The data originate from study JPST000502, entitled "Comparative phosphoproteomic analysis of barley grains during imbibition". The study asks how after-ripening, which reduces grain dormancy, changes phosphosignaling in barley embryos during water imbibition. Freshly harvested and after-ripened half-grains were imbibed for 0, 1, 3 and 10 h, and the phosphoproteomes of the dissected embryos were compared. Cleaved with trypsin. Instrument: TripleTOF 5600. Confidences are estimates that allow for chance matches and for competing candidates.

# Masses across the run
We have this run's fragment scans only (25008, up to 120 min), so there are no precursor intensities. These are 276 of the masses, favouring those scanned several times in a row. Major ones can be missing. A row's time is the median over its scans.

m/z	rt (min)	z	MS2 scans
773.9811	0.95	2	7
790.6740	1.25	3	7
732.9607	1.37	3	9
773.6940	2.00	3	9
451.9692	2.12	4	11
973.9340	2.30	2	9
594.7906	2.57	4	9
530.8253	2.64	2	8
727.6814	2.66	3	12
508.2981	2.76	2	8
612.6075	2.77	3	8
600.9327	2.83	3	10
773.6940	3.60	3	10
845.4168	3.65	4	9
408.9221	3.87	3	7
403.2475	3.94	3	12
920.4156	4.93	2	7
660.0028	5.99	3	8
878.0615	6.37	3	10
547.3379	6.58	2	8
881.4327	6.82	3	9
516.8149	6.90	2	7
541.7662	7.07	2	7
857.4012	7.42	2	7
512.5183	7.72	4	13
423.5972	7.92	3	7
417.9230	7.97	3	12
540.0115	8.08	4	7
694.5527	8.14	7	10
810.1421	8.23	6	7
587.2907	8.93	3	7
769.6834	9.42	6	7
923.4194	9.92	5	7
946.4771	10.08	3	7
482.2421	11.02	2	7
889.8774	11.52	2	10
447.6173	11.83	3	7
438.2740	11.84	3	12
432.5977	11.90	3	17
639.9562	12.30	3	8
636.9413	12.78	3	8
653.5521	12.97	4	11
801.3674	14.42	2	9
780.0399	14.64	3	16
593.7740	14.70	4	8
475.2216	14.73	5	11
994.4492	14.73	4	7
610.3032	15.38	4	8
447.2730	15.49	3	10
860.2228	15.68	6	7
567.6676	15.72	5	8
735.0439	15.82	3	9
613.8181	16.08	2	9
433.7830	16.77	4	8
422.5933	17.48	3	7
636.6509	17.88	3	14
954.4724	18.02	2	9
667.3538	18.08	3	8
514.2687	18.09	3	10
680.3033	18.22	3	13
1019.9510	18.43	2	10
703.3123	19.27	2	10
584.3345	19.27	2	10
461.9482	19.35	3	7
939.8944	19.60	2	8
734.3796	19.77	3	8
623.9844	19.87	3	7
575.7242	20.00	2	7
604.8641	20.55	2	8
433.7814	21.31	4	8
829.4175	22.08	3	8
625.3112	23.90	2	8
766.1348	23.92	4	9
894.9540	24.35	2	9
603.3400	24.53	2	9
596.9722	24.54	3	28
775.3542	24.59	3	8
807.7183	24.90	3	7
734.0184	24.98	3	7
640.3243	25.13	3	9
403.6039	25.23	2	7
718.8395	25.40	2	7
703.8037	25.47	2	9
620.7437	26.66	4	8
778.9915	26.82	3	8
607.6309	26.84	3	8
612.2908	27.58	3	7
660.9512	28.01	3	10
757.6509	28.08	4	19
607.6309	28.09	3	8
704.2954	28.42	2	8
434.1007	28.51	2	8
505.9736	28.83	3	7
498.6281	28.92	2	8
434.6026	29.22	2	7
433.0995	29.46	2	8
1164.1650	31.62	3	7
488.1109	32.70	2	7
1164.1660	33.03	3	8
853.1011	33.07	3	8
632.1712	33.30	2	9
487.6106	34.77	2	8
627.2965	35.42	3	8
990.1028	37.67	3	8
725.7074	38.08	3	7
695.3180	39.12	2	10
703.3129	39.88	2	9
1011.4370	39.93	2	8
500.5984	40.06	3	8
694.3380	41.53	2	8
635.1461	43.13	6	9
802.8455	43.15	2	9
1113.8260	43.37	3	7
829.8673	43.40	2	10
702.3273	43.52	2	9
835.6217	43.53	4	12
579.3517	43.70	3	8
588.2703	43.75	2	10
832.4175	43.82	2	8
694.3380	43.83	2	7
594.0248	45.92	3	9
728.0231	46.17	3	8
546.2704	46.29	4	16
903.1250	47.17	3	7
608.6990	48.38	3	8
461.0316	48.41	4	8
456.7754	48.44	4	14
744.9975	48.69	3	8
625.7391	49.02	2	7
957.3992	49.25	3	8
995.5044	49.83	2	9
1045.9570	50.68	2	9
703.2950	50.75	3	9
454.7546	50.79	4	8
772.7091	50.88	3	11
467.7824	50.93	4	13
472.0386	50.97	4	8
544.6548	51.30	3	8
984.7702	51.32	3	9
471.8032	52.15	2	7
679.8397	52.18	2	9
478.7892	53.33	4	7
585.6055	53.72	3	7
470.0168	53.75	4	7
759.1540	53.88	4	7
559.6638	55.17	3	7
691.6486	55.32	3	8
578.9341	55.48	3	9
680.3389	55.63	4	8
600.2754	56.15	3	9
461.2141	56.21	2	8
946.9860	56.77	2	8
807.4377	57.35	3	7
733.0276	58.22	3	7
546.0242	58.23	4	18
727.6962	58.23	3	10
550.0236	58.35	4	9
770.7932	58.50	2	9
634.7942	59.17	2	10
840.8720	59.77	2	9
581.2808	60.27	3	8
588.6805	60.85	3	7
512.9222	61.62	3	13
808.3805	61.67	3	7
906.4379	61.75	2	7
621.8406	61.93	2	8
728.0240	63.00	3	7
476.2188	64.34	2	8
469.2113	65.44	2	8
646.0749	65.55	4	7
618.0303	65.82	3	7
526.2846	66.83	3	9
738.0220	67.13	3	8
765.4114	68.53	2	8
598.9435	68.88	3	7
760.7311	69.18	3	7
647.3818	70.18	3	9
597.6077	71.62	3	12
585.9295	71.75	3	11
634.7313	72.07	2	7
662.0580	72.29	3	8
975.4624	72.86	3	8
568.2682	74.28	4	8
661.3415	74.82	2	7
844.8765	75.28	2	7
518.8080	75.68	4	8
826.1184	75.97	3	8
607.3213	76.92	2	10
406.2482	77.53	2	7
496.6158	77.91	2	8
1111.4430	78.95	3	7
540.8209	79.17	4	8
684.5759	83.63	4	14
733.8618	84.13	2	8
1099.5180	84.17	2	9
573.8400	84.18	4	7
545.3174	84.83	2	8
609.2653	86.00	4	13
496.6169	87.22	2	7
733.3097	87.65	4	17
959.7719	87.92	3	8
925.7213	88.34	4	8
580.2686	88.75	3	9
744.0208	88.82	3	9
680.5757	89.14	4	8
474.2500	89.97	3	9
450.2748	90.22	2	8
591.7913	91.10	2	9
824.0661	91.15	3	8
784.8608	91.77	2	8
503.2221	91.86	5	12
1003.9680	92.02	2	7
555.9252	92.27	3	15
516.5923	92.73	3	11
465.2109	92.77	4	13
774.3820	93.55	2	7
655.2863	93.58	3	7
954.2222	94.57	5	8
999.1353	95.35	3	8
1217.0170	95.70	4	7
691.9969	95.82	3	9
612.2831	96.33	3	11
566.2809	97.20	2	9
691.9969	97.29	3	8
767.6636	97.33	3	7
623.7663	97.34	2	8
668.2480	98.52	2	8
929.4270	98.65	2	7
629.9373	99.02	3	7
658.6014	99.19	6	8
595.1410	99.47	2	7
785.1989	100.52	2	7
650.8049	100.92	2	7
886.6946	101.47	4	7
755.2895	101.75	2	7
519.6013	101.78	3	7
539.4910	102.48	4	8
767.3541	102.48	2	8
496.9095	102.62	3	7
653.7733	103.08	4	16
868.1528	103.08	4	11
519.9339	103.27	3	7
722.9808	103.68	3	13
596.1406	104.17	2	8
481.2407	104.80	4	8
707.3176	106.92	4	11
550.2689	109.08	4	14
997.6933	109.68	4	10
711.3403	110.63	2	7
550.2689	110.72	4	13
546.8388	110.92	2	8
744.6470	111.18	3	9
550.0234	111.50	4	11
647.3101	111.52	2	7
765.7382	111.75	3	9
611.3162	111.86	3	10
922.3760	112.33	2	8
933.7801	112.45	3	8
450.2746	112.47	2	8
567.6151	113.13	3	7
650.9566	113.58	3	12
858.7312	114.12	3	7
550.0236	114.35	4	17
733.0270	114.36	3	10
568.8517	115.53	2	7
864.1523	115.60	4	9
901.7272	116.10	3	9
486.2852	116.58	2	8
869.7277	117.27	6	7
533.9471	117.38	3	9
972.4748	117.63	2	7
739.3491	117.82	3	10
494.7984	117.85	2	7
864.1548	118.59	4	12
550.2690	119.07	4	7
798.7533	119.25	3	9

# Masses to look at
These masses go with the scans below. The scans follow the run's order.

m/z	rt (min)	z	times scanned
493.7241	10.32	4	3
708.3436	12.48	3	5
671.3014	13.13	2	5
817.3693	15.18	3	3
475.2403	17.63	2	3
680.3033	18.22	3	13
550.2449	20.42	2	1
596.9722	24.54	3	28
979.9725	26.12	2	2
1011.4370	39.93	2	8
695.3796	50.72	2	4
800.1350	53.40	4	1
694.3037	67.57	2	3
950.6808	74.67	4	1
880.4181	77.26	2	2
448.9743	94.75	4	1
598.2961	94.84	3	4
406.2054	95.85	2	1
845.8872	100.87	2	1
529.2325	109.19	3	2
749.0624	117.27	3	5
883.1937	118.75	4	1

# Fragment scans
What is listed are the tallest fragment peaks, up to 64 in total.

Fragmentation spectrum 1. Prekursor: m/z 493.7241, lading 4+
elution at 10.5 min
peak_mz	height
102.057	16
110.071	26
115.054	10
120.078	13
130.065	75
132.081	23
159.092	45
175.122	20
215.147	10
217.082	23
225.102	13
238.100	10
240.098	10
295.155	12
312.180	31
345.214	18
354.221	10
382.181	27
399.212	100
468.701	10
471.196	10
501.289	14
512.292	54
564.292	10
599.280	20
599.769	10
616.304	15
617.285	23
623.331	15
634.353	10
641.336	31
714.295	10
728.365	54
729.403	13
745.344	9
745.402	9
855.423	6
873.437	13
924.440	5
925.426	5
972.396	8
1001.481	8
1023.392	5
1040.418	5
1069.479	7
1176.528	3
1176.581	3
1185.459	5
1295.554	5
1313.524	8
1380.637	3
Match: KRS(ph)FDEQSWSELSHR (99%)
Identified fragments: 110.071 = imm H | 120.078 = imm F | 159.092 = imm W | 175.122 = y1 | 217.082 = internal SE | 295.155 = y2-NH3 | 312.180 = y2 | 354.221 = b3-H3PO4 | 382.181 = y3-NH3 | 399.212 = y3 | 501.289 = b4-H3PO4 | 512.292 = y4 | 599.280 = b4 | 617.285 = b10-H3PO4++ | 623.331 = y5-H2O | 641.336 = y5 | 714.295 = b5 | 728.365 = y6 | 873.437 = b7-H3PO4 | 1001.481 = y8 | 1040.418 = b8-H2O | 1313.524 = b10-H2O

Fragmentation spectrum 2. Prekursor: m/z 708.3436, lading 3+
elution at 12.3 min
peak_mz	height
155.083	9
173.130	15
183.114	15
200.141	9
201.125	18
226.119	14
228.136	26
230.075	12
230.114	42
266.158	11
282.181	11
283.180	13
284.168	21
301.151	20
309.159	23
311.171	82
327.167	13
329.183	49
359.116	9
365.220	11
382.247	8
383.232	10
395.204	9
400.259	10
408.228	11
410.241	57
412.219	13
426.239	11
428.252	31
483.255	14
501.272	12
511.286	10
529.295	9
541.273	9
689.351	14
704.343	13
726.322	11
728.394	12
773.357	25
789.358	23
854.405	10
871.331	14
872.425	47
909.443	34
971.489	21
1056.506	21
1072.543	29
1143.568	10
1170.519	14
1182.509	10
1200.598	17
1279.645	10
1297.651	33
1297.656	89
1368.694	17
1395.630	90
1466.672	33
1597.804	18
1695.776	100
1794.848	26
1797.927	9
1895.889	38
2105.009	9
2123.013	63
Match: GAVTVTQAPGATVVS(ph)YQEHK (99%)
Identified fragments: 155.083 = internal PG | 173.130 = internal VT-CO | 183.114 = internal VT-H2O | 200.141 = a3 | 201.125 = internal VT | 226.119 = internal APG | 228.136 = b3 | 230.114 = internal TQ | 284.168 = y2 | 301.151 = internal TQA | 311.171 = b4-H2O | 327.167 = internal PGAT | 329.183 = b4 | 395.204 = y3-H2O | 400.259 = a5 | 410.241 = b5-H2O | 428.252 = b5 | 511.286 = b6-H2O | 529.295 = b6 | 541.273 = y4 | 704.343 = y5 | 728.394 = b8 | 773.357 = y6-H3PO4 | 789.358 = y14-NH3++ | 871.331 = y6 | 872.425 = y7-H3PO4 | 971.489 = y8-H3PO4 | 1072.543 = y9-H3PO4 | 1143.568 = y10-H3PO4 | 1170.519 = y9 | 1200.598 = y11-H3PO4 | 1297.656 = y12-H3PO4 | 1368.694 = y13-H3PO4 | 1395.630 = y12 | 1466.672 = y13 | 1597.804 = y15-H3PO4 | 1695.776 = y15 | 1794.848 = y16 | 1797.927 = y17-H3PO4 | 1895.889 = y17 | 2123.013 = p

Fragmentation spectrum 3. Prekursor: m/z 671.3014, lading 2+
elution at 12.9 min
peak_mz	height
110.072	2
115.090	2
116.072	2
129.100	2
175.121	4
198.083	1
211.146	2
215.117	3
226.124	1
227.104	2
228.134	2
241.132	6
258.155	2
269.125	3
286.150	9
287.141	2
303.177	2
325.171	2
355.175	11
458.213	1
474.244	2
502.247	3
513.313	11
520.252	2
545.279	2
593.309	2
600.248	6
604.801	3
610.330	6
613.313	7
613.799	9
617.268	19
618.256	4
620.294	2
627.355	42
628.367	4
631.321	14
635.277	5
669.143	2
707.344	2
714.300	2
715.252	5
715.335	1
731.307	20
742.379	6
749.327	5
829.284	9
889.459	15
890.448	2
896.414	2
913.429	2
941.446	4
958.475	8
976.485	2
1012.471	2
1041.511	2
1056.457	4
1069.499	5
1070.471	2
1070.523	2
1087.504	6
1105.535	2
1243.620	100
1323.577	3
Match: RES(ph)FDNPLAGR (99%)
Identified fragments: 175.121 = y1 | 215.117 = y2-NH3 | 258.155 = a2 | 269.125 = b2-NH3 | 286.150 = b2 | 303.177 = y3 | 355.175 = b3-H3PO4 | 502.247 = b4-H3PO4 | 513.313 = y5 | 610.330 = y6-NH3 | 617.268 = b5-H3PO4 | 627.355 = y6 | 715.252 = b5 | 731.307 = b6-H3PO4 | 742.379 = y7 | 829.284 = b6 | 889.459 = y8 | 941.446 = b8-H3PO4 | 958.475 = y9-H3PO4 | 1012.471 = b9-H3PO4 | 1056.457 = y9 | 1069.499 = b10-H3PO4 | 1087.504 = y10-H3PO4

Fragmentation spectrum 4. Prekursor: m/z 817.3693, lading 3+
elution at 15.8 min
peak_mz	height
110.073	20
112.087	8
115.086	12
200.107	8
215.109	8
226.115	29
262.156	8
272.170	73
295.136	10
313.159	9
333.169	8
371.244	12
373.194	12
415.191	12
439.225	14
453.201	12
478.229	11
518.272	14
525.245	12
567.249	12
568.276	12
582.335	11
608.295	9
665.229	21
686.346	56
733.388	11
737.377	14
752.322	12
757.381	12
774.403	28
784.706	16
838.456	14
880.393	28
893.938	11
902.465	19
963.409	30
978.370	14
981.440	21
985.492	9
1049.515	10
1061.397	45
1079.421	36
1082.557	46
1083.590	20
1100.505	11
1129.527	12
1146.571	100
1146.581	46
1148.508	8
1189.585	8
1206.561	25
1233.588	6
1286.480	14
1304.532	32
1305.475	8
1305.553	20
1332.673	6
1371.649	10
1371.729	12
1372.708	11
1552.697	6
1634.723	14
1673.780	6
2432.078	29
Match: S(ph)GPGSAQGQQTPQPFQQQM(ox)VPR (70%); or SGPGS(ph)AQGQQTPQPFQQQM(ox)VPR (25%)
The site of the modification is ambiguous.
Identified fragments (first sequence): 112.087 = imm R-NH3 | 272.170 = y2 | 371.244 = y3 | 415.191 = internal GQQT | 518.272 = y4 | 567.249 = b7-H3PO4 | 582.335 = y5-CH4SO | 665.229 = b7 | 686.346 = y11++ | 752.322 = b9-H3PO4 | 774.403 = y6 | 784.706 = p-H3PO4+++ | 838.456 = y7-CH4SO | 880.393 = b10-H3PO4 | 902.465 = y7 | 978.370 = b10 | 981.440 = b11-H3PO4 | 1049.515 = y8 | 1061.397 = b11-H2O | 1079.421 = b11 | 1129.527 = y9-NH3 | 1146.571 = y9 | 1206.561 = b13-H3PO4 | 1304.532 = b13

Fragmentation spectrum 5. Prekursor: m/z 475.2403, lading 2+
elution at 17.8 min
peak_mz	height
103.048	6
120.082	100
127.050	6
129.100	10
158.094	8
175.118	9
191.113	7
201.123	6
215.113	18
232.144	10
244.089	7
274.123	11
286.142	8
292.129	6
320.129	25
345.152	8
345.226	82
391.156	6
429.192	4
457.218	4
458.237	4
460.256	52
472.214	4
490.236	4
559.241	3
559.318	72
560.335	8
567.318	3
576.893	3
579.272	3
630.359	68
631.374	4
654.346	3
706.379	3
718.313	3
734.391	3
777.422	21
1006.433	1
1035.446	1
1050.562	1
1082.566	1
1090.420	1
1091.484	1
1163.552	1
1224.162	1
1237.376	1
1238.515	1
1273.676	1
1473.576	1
Match: GDFAVDIGR (99%)
Identified fragments: 120.082 = imm F | 158.094 = y1-NH3 | 175.118 = y1 | 215.113 = y2-NH3 | 232.144 = y2 | 286.142 = internal AVD | 292.129 = a3 | 320.129 = b3 | 345.226 = y3 | 391.156 = b4 | 460.256 = y4 | 472.214 = b5-H2O | 490.236 = b5 | 559.318 = y5 | 630.359 = y6 | 777.422 = y7

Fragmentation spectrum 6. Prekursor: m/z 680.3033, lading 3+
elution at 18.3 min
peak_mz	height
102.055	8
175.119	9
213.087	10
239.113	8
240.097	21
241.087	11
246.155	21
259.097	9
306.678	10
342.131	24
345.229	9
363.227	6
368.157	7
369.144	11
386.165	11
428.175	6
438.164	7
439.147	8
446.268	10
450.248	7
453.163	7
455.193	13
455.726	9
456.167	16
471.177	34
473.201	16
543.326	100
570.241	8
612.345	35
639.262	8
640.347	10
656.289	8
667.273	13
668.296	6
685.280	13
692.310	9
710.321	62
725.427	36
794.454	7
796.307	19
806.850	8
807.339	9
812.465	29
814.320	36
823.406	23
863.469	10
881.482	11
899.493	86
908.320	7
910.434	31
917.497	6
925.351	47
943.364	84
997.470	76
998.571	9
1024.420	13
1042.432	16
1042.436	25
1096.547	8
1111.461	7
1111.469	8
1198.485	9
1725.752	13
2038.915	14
Match: QQESPDEEVSSLS(ph)PTVAR (99%)
Identified fragments: 102.055 = imm E | 175.119 = y1 | 213.087 = internal PD | 239.113 = b2-H2O | 240.097 = b2-NH3 | 246.155 = y2 | 306.678 = y6-H3PO4++ | 342.131 = internal PDE | 345.229 = y3 | 368.157 = b3-H2O | 369.144 = b3-NH3 | 386.165 = b3 | 446.268 = y4 | 450.248 = y9-H3PO4++ | 455.193 = b4-H2O | 455.726 = y8++ | 456.167 = b4-NH3 | 473.201 = b4 | 543.326 = y5 | 570.241 = b5 | 612.345 = y6-H3PO4 | 667.273 = b6-H2O | 685.280 = b6 | 692.310 = y6-H2O | 710.321 = y6 | 725.427 = y7-H3PO4 | 796.307 = b7-H2O | 812.465 = y8-H3PO4 | 814.320 = b7 | 823.406 = y7 | 899.493 = y9-H3PO4 | 910.434 = y8 | 925.351 = b8-H2O | 943.364 = b8 | 997.470 = y9 | 998.571 = y10-H3PO4 | 1024.420 = b9-H2O | 1042.432 = b9 | 1096.547 = y10 | 1111.461 = b10-H2O | 1198.485 = b11-H2O

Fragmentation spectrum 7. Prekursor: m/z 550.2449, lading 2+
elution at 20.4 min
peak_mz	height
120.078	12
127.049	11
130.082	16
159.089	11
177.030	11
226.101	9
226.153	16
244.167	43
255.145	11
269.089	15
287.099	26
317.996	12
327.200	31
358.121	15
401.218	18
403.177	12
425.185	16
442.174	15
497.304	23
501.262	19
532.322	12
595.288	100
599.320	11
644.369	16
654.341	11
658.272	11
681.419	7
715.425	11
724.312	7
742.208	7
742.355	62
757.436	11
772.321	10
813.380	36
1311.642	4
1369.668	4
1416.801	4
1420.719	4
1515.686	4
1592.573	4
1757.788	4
Match: DGNAFGLT(ph)PK (99%)
Identified fragments: 120.078 = imm F | 244.167 = y2 | 269.089 = b3-H2O | 287.099 = b3 | 327.200 = y3-H3PO4 | 425.185 = y3 | 497.304 = y5-H3PO4 | 501.262 = p-H3PO4++ | 595.288 = y5 | 644.369 = y6-H3PO4 | 658.272 = b7-NH3 | 715.425 = y7-H3PO4 | 742.355 = y6 | 813.380 = y7

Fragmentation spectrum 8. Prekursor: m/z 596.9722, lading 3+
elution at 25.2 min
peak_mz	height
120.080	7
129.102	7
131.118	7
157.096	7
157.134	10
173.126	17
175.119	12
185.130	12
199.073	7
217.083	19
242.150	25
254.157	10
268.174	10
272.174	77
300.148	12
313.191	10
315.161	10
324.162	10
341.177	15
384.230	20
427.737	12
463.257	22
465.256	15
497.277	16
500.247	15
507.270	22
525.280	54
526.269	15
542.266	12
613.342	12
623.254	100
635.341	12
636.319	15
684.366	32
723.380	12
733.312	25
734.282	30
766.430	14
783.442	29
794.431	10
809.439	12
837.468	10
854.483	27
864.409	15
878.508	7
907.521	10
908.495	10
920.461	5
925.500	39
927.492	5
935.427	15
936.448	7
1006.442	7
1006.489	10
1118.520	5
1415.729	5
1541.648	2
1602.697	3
Match: LAASQAAAVAAIQPSS(ph)PR (90%); or LAASQAAAVAAIQPS(ph)SPR (5%)
The site of the modification is ambiguous.
Identified fragments (first sequence): 157.134 = a2 | 175.119 = y1 | 185.130 = b2 | 242.150 = internal IQ | 272.174 = y2 | 313.191 = internal AIQ | 384.230 = internal AAIQ | 525.280 = y5-H3PO4 | 613.342 = b7 | 623.254 = y5 | 684.366 = b8 | 733.312 = y6-H2O | 734.282 = y6-NH3 | 766.430 = y7-H3PO4 | 783.442 = b9 | 837.468 = y8-H3PO4 | 854.483 = b10 | 864.409 = y7 | 907.521 = b11-H2O | 908.495 = b11-NH3 | 925.500 = b11 | 935.427 = y8 | 1006.489 = y9

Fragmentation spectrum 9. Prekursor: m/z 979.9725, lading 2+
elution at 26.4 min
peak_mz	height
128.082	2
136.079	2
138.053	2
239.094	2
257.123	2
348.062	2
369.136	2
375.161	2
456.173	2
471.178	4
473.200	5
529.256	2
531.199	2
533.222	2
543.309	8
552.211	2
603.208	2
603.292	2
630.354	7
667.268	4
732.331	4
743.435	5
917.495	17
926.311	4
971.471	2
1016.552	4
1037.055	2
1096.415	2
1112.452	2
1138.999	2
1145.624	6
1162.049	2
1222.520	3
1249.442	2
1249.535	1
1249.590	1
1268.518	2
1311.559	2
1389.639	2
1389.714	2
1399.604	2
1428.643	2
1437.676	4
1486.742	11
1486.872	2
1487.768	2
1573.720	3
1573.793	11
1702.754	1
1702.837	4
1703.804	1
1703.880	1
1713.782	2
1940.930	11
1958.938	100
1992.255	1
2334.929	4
Relative to scan 6, the neutral mass is about 79.96 Da lighter. Recurring here: scan 6's b4. Moved by the same mass: that scan's y6 to 630.354, y7 to 743.435, y9 to 917.495.
Match: QQESPDEEVSSLSPTVAR (90%)
Identified fragments: 257.123 = b2 | 369.136 = b3-NH3 | 456.173 = b4-NH3 | 473.200 = b4 | 630.354 = y6 | 667.268 = b6-H2O | 743.435 = y7 | 917.495 = y9 | 971.471 = p-NH3++ | 1112.452 = b10-NH3 | 1145.624 = y11 | 1311.559 = b12-H2O | 1399.604 = b13-NH3 | 1486.742 = y14 | 1573.793 = y15 | 1702.837 = y16 | 1713.782 = b16 | 1958.938 = p

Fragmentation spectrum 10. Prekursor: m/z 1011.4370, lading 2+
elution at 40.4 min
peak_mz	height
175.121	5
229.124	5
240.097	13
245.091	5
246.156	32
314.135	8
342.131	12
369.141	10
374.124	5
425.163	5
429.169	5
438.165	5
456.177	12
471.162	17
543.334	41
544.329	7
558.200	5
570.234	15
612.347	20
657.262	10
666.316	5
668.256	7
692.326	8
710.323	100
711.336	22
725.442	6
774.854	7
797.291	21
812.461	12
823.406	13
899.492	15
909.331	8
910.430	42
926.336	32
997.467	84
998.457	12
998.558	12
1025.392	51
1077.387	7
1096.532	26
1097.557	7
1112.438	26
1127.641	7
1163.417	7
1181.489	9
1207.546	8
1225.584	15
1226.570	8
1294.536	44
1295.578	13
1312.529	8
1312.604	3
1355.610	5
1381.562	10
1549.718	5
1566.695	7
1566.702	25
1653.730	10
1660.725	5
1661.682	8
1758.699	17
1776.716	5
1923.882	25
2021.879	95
Against scan 6, this peptide measures about 17.03 Da lighter. Recurring here: that scan's y1, y2, y5, y6, y7, y8, y9 and y10. Moved by the same mass: that scan's b3 to 369.141, b4 to 456.177, b6 to 668.256, b7 to 797.291, b8 to 926.336.
Match: (pyro)-QQESPDEEVSSLS(ph)PTVAR (98%)
Identified fragments: 175.121 = y1 | 240.097 = b2 | 246.156 = y2 | 314.135 = internal ESP | 342.131 = internal PDE | 369.141 = b3 | 438.165 = b4-H2O | 456.177 = b4 | 543.334 = y5 | 612.347 = y6-H3PO4 | 668.256 = b6 | 710.323 = y6 | 725.442 = y7-H3PO4 | 774.854 = y14-H2O++ | 797.291 = b7 | 812.461 = y8-H3PO4 | 823.406 = y7 | 899.492 = y9-H3PO4 | 910.430 = y8 | 926.336 = b8 | 997.467 = y9 | 998.558 = y10-H3PO4 | 1025.392 = b9 | 1096.532 = y10 | 1112.438 = b10 | 1225.584 = y11 | 1294.536 = b12-H2O | 1312.529 = b12 | 1381.562 = b13-H3PO4 | 1566.702 = y14 | 1653.730 = y15 | 1758.699 = b16-H2O | 1776.716 = b16 | 2021.879 = p

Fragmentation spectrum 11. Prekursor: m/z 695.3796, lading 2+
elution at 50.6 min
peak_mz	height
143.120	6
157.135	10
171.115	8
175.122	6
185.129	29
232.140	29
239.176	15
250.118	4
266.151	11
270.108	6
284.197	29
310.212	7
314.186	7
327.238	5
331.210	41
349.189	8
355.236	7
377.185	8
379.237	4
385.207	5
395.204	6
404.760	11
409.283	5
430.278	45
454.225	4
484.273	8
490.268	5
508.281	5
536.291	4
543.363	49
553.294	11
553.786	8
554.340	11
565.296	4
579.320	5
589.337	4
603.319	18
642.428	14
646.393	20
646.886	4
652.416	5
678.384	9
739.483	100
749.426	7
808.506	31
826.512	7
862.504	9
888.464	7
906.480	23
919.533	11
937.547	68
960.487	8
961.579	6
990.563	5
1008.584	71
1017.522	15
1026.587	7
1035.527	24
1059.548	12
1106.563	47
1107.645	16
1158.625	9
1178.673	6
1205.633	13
Match: LAVAES(ph)PVLVVGR (99%)
Identified fragments: 157.135 = a2 | 171.115 = internal AV | 175.122 = y1 | 185.129 = b2 | 232.140 = y2 | 284.197 = b3 | 310.212 = internal PVL | 314.186 = y3-NH3 | 327.238 = a4 | 331.210 = y3 | 355.236 = b4 | 404.760 = y8-H3PO4++ | 409.283 = internal PVLV | 430.278 = y4 | 484.273 = b5 | 543.363 = y5 | 553.294 = b6-H3PO4 | 553.786 = y10++ | 554.340 = y11-H3PO4++ | 603.319 = y11++ | 642.428 = y6 | 646.393 = p-H3PO4++ | 739.483 = y7 | 749.426 = b8-H3PO4 | 808.506 = y8-H3PO4 | 862.504 = b9-H3PO4 | 888.464 = y8-H2O | 906.480 = y8 | 937.547 = y9-H3PO4 | 960.487 = b9 | 961.579 = b10-H3PO4 | 1008.584 = y10-H3PO4 | 1017.522 = y9-H2O | 1035.527 = y9 | 1059.548 = b10 | 1106.563 = y10 | 1107.645 = y11-H3PO4 | 1158.625 = b11 | 1205.633 = y11

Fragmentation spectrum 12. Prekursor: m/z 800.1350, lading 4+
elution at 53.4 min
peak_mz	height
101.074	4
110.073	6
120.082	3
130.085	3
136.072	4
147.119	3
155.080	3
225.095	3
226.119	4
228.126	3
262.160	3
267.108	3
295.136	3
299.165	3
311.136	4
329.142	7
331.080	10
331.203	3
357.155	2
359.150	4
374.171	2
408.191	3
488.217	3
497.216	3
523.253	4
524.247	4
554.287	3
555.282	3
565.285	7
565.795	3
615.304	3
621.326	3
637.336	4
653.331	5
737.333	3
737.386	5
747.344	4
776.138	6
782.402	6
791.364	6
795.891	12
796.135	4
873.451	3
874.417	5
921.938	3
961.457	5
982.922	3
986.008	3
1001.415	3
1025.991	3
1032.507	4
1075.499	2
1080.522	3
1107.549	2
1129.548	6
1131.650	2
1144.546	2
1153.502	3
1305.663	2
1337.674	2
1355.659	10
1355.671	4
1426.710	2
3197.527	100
Match: EAQWAT(ph)AQRTLHGLQAPEPASHTLFNDK (50%); or EAQWATAQRT(ph)LHGLQAPEPASHTLFNDK (40%)
The site of the modification is ambiguous.
Identified fragments (first sequence): 110.073 = imm H | 120.082 = imm F | 130.085 = y1-NH3 | 311.136 = b3-H2O | 329.142 = b3 | 359.150 = y3-NH3 | 497.216 = b4-H2O | 523.253 = y4 | 565.285 = y10++ | 737.333 = b12++ | 737.386 = y6 | 795.891 = p-NH3++++ | 796.135 = p-NH3++++ M+1 | 921.938 = b16++ | 961.457 = y8 | 986.008 = b18-H3PO4++ | 1025.991 = b18-H2O++ | 1032.507 = y9 | 1129.548 = y10 | 1337.674 = y12-H2O | 1355.659 = y12 | 1426.710 = y13 | 3197.527 = p

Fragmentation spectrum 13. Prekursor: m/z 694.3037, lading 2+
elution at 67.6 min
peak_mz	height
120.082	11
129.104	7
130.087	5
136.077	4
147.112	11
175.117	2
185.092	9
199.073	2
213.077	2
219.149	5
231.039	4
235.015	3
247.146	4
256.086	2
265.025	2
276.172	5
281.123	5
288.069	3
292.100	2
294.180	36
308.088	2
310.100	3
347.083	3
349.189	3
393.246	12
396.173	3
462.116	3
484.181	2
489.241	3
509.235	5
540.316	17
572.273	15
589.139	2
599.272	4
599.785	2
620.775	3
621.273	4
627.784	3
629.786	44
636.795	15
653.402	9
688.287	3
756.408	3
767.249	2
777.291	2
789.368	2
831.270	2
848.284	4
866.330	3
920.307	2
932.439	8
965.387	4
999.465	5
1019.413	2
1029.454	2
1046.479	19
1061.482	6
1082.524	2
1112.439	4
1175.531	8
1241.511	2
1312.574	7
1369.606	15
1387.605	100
Match: DPNC(gsh)IFVFK (90%)
Identified fragments: 120.082 = imm F | 129.104 = y1-H2O | 130.087 = y1-NH3 | 147.112 = y1 | 185.092 = a2 | 276.172 = y2-H2O | 294.180 = y2 | 310.100 = b3-NH3 | 393.246 = y3 | 540.316 = y4 | 636.795 = y8++ | 653.402 = y5 | 831.270 = b5-NH3 | 848.284 = b5 | 1061.482 = y6 | 1175.531 = y7 | 1241.511 = b8 | 1387.605 = p

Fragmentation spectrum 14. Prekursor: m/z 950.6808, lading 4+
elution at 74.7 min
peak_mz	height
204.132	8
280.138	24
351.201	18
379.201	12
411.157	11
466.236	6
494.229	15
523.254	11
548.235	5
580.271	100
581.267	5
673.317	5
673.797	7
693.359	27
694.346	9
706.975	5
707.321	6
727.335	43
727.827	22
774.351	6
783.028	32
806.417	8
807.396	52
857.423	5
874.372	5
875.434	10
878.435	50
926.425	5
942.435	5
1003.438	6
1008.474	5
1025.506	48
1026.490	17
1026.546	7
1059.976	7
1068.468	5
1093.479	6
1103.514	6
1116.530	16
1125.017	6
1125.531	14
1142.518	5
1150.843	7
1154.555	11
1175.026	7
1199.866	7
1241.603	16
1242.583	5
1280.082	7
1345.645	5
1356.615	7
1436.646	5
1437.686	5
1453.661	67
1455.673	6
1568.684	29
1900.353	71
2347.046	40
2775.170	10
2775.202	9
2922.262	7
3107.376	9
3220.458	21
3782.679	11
Match: AAHVDSPKS(ph)PM(ox)KPEQQYQLDPDSEFANLGGDFGK (75%); or AAHVDSPKSPM(ox)KPEQQY(ph)QLDPDSEFANLGGDFGK (25%)
The site of the modification is ambiguous.
Identified fragments (first sequence): 204.132 = y2 | 280.138 = b3 | 351.201 = y3 | 466.236 = y4 | 494.229 = b5 | 523.254 = y5 | 580.271 = y6 | 581.267 = b6 | 693.359 = y7 | 706.975 = b18+++ | 727.335 = y14++ | 783.028 = b20+++ | 806.417 = b8 | 807.396 = y8 | 875.434 = b9-H3PO4 | 878.435 = y9 | 1008.474 = y10-NH3 | 1025.506 = y10 | 1059.976 = b18++ | 1116.530 = b19++ | 1125.017 = b20-H3PO4++ | 1154.555 = y11 | 1241.603 = y12 | 1280.082 = b22++ | 1356.615 = y13 | 1436.646 = y14-NH3 | 1453.661 = y14 | 1568.684 = y15 | 1900.353 = p++ | 2347.046 = b20 | 2775.202 = b24 | 2922.262 = b25 | 3107.376 = b27 | 3220.458 = b28

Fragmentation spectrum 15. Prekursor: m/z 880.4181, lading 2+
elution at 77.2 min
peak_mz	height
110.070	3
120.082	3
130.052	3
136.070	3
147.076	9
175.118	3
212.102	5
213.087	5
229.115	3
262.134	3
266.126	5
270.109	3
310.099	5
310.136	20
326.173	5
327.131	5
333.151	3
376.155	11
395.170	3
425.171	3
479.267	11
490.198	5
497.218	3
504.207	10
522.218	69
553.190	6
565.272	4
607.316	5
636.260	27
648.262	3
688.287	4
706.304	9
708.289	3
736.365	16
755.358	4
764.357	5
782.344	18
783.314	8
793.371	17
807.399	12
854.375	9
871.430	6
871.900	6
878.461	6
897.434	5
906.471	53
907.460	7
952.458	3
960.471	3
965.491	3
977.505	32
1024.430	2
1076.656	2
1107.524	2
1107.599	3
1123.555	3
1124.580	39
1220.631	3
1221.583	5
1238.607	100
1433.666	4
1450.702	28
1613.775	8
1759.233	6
Match: DLIHQEGIAFNPDYQ (99%)
Identified fragments: 110.070 = imm H | 120.082 = imm F | 130.052 = y1-NH3 | 147.076 = y1 | 212.102 = internal NP | 213.087 = internal PD | 229.115 = b2 | 266.126 = internal HQ | 310.136 = y2 | 327.131 = internal NPD | 395.170 = internal HQE | 425.171 = y3 | 479.267 = b4 | 490.198 = internal NPDY | 504.207 = y4-H2O | 522.218 = y4 | 607.316 = b5 | 636.260 = y5 | 736.365 = b6 | 793.371 = b7 | 807.399 = b14++ | 854.375 = y7 | 871.430 = p-H2O++ | 871.900 = p-NH3++ | 906.471 = b8 | 960.471 = b9-NH3 | 977.505 = b9 | 1124.580 = b10 | 1221.583 = b11-NH3 | 1238.607 = b11 | 1433.666 = b13-NH3 | 1450.702 = b13 | 1613.775 = b14

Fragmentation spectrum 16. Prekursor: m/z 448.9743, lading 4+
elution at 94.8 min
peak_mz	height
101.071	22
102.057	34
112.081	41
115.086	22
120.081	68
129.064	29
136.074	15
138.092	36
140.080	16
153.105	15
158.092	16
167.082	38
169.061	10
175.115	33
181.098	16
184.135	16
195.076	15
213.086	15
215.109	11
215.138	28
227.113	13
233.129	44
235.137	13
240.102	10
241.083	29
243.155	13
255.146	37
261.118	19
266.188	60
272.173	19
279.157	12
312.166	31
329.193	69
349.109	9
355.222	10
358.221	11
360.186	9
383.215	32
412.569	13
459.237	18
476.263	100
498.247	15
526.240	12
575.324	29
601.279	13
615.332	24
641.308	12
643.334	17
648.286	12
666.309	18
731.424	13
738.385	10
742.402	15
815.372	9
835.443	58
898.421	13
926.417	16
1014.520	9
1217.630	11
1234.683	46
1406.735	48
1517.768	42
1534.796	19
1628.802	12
Match: EEQGDSRRPYVFGPR (99%)
Identified fragments: 101.071 = imm Q | 102.057 = a1 | 120.081 = imm F | 136.074 = imm Y | 158.092 = y1-NH3 | 241.083 = b2-H2O | 255.146 = y2-NH3 | 272.173 = y2 | 312.166 = y3-NH3 | 329.193 = y3 | 383.215 = y9+++ | 459.237 = y4-NH3 | 476.263 = y4 | 575.324 = y5 | 738.385 = y6 | 835.443 = y7 | 1217.630 = y10-NH3 | 1234.683 = y10 | 1406.735 = y12 | 1517.768 = y13-NH3 | 1534.796 = y13

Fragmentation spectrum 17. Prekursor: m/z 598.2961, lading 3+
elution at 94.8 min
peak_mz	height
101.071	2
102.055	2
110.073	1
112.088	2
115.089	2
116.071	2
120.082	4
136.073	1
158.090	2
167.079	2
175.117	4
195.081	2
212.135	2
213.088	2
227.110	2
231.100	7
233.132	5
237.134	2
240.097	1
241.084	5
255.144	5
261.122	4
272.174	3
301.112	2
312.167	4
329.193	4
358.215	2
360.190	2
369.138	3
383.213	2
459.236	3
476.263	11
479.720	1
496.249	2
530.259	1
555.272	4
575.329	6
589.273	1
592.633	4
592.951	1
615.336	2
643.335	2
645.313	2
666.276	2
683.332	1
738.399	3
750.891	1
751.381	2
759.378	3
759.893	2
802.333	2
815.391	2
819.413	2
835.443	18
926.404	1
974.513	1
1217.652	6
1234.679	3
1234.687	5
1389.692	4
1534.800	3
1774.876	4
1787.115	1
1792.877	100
The same neutral mass as scan 16, at another charge and at about the same time. Shared peaks include scan 16's y2, y3, y4, y5, y6, y7, y10 and y13.
Match: EEQGDSRRPYVFGPR (99%)
Identified fragments: 101.071 = imm Q | 102.055 = a1 | 112.088 = imm R-NH3 | 120.082 = imm F | 136.073 = imm Y | 158.090 = y1-NH3 | 175.117 = y1 | 231.100 = a2 | 241.084 = b2-H2O | 255.144 = y2-NH3 | 272.174 = y2 | 301.112 = internal QGD | 312.167 = y3-NH3 | 329.193 = y3 | 360.190 = internal PYV | 369.138 = b3-H2O | 459.236 = y4-NH3 | 476.263 = y4 | 479.720 = b8++ | 575.329 = y5 | 738.399 = y6 | 759.378 = y13-NH3++ | 802.333 = b7 | 835.443 = y7 | 974.513 = y8-NH3 | 1217.652 = y10-NH3 | 1234.679 = y10 | 1389.692 = y12-NH3 | 1534.800 = y13 | 1792.877 = p

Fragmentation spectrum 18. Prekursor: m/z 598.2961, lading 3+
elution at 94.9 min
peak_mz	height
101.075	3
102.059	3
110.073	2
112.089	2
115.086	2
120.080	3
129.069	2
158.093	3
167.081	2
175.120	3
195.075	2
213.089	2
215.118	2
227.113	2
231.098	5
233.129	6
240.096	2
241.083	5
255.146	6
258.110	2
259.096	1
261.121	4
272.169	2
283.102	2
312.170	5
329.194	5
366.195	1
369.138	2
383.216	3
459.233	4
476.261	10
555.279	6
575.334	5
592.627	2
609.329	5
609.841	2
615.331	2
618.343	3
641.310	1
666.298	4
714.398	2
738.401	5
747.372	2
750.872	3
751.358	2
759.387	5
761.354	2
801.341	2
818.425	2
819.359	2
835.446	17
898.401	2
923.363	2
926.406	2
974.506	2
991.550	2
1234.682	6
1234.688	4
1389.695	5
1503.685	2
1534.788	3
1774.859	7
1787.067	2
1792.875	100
The same precursor as scan 17 and at about the same time. The peaks in common include that scan's y2, y3, y4, y5, y6, y7, y10 and y13.
Match: EEQGDSRRPYVFGPR (99%)
Identified fragments: 112.089 = imm R-NH3 | 120.080 = imm F | 158.093 = y1-NH3 | 175.120 = y1 | 231.098 = a2 | 241.083 = b2-H2O | 255.146 = y2-NH3 | 259.096 = b2 | 272.169 = y2 | 312.170 = y3-NH3 | 329.194 = y3 | 369.138 = b3-H2O | 459.233 = y4-NH3 | 476.261 = y4 | 555.279 = y14+++ | 575.334 = y5 | 592.627 = p-NH3+++ | 609.329 = y10-NH3++ | 738.401 = y6 | 759.387 = y13-NH3++ | 761.354 = b13++ | 818.425 = y7-NH3 | 835.446 = y7 | 974.506 = y8-NH3 | 991.550 = y8 | 1234.682 = y10 | 1389.695 = y12-NH3 | 1503.685 = b13-H2O | 1534.788 = y13 | 1792.875 = p

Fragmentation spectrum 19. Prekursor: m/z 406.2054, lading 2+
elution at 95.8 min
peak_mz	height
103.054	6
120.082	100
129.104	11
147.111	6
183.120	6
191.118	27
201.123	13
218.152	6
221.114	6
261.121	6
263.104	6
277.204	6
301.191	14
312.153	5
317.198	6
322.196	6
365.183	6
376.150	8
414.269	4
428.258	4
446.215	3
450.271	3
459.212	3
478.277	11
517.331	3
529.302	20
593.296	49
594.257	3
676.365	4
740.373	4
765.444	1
Match: AFDLM(ox)AK (99%)
Identified fragments: 120.082 = imm F | 129.104 = y1-H2O | 147.111 = y1 | 191.118 = a2 | 201.123 = y2-NH3 | 218.152 = y2 | 263.104 = internal FD | 365.183 = y3 | 414.269 = y4-CH4SO | 478.277 = y4 | 593.296 = y5 | 594.257 = b5 | 676.365 = y6-CH4SO | 740.373 = y6

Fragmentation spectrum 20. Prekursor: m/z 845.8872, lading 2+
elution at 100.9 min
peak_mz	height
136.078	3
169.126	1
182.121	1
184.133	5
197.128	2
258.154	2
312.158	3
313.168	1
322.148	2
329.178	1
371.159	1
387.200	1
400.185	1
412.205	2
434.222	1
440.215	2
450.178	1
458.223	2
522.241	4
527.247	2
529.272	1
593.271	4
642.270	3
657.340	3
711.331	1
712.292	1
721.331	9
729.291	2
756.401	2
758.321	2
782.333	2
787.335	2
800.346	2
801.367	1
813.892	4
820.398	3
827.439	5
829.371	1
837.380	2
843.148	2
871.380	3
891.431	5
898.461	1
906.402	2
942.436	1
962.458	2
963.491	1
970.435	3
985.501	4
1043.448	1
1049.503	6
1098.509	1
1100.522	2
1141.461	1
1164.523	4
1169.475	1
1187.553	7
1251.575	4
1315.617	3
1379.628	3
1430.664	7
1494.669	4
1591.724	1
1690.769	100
Match: PVDQSDSAAVQAAEM(ox)R (99%)
Identified fragments: 197.128 = b2 | 258.154 = y2-CH4SO | 312.158 = b3 | 322.148 = y2 | 387.200 = y3-CH4SO | 400.185 = internal QAAE | 440.215 = b4 | 522.241 = y4 | 527.247 = b5 | 529.272 = y5-CH4SO | 593.271 = y5 | 642.270 = b6 | 712.292 = b7-NH3 | 721.331 = y6 | 729.291 = b7 | 756.401 = y7-CH4SO | 782.333 = b8-H2O | 800.346 = b8 | 813.892 = p-CH4SO++ | 820.398 = y7 | 827.439 = y8-CH4SO | 837.380 = p-NH3++ | 871.380 = b9 | 891.431 = y8 | 962.458 = y9 | 970.435 = b10 | 985.501 = y10-CH4SO | 1049.503 = y10 | 1098.509 = b11 | 1164.523 = y11 | 1251.575 = y12 | 1315.617 = y13-CH4SO | 1379.628 = y13 | 1494.669 = y14 | 1690.769 = p

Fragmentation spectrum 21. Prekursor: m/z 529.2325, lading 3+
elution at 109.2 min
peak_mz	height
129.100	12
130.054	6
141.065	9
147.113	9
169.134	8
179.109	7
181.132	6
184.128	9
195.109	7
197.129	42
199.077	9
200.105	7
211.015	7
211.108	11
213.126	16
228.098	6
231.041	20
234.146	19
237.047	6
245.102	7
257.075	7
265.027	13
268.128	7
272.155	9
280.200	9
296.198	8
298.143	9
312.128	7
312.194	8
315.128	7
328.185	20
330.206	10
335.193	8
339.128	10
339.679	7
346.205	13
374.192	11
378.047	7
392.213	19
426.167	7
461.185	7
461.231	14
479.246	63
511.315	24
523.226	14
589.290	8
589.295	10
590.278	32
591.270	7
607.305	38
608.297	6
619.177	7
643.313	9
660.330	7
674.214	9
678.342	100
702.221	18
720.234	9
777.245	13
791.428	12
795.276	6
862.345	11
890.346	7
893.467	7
Match: DC(gsh)LGTIAQSGTSK (85%); or another sequence or form (15%)
Identified fragments: 147.113 = y1 | 200.105 = internal AQ | 234.146 = y2 | 335.193 = y3 | 339.679 = y7++ | 392.213 = y4 | 461.231 = y5-H2O | 479.246 = y5 | 523.226 = p-H2O+++ | 589.295 = y6-H2O | 590.278 = y6-NH3 | 607.305 = y6 | 619.177 = b3-H2O | 660.330 = y7-H2O | 678.342 = y7 | 791.428 = y8 | 795.276 = b5 | 890.346 = b6-H2O

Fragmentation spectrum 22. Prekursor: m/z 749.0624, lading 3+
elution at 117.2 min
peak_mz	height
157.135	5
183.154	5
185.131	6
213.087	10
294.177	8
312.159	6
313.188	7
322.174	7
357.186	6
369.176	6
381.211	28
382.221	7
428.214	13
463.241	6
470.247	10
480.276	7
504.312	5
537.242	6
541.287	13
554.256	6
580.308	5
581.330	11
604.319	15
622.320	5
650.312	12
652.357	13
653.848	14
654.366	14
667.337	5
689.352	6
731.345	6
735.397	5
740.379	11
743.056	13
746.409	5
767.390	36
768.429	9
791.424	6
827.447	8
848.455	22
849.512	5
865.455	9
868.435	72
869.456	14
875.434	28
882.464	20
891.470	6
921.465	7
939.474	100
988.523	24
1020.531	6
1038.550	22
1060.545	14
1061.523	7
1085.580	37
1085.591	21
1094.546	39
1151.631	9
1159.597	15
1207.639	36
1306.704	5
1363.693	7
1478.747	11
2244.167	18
Match: AIGADLLNNPDLVATDATVSFK (99%)
Identified fragments: 157.135 = a2 | 185.131 = b2 | 213.087 = internal PD | 294.177 = y2 | 313.188 = b4 | 381.211 = y3 | 428.214 = b5 | 470.247 = y9++ | 480.276 = y4 | 581.330 = y5 | 652.357 = y6 | 743.056 = p-H2O+++ | 767.390 = y7 | 768.429 = b8 | 865.455 = b9-NH3 | 868.435 = y8 | 882.464 = b9 | 921.465 = y9-H2O | 939.474 = y9 | 1020.531 = y10-H2O | 1038.550 = y10 | 1094.546 = b11 | 1151.631 = y11 | 1207.639 = b12 | 1306.704 = b13 | 1363.693 = y13

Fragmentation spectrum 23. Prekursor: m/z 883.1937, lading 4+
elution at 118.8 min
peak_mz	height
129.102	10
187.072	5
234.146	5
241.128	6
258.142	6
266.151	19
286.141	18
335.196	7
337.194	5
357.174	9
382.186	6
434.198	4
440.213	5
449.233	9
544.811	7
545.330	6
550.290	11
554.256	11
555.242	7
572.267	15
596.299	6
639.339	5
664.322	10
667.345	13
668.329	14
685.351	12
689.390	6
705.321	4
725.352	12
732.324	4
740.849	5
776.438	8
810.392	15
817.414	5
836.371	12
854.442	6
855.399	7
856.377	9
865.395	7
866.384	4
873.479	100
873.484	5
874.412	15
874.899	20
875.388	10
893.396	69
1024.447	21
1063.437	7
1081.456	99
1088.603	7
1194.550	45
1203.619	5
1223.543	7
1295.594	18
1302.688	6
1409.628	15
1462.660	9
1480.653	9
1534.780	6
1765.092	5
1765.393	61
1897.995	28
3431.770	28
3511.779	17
Match: S(ph)PVANNKPLESSAEKPPQSSVVDSKPSGSSVAIR (85%); or another sequence or form (15%)
Identified fragments: 258.142 = internal SVA | 266.151 = b3-H3PO4 | 544.811 = y11++ | 545.330 = y5 | 596.299 = internal PPQSSV | 639.339 = b13-H3PO4++ | 689.390 = y7 | 776.438 = y8 | 865.395 = b16++ | 873.479 = y9 | 1088.603 = y11 | 1203.619 = y12 | 1302.688 = y13 | 1534.780 = b15-H3PO4 | 1897.995 = y19
Likely co-fragmented peptide: DAVANTLGMGGDNTNTSK (2+), giving 187.072 = b2 | 286.141 = b3 | 357.174 = b4 | 449.233 = y4 | 572.267 = b6 | 664.322 = y6 | 685.351 = b7 | 836.371 = y8 | 893.396 = y9 | 1081.456 = y11 | 1409.628 = y14

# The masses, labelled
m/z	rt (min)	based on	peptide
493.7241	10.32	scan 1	KRS(ph)FDEQSWSELSHR
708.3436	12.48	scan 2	GAVTVTQAPGATVVS(ph)YQEHK
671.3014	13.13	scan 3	RES(ph)FDNPLAGR
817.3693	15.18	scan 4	S(ph)GPGSAQGQQTPQPFQQQM(ox)VPR (site uncertain)
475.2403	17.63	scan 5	GDFAVDIGR
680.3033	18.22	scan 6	QQESPDEEVSSLS(ph)PTVAR
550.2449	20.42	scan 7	DGNAFGLT(ph)PK
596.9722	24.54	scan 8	LAASQAAAVAAIQPSS(ph)PR (site uncertain)
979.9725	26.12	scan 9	QQESPDEEVSSLSPTVAR
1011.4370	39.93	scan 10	(pyro)-QQESPDEEVSSLS(ph)PTVAR
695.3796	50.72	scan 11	LAVAES(ph)PVLVVGR
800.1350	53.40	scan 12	EAQWAT(ph)AQRTLHGLQAPEPASHTLFNDK (site uncertain)
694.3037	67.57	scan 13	DPNC(gsh)IFVFK
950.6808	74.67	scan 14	AAHVDSPKS(ph)PM(ox)KPEQQYQLDPDSEFANLGGDFGK (site uncertain)
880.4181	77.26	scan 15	DLIHQEGIAFNPDYQ
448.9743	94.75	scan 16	EEQGDSRRPYVFGPR
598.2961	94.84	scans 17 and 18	EEQGDSRRPYVFGPR
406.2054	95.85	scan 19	AFDLM(ox)AK
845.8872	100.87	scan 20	PVDQSDSAAVQAAEM(ox)R
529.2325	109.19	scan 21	DC(gsh)LGTIAQSGTSK
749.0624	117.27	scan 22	AIGADLLNNPDLVATDATVSFK
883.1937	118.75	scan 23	S(ph)PVANNKPLESSAEKPPQSSVVDSKPSGSSVAIR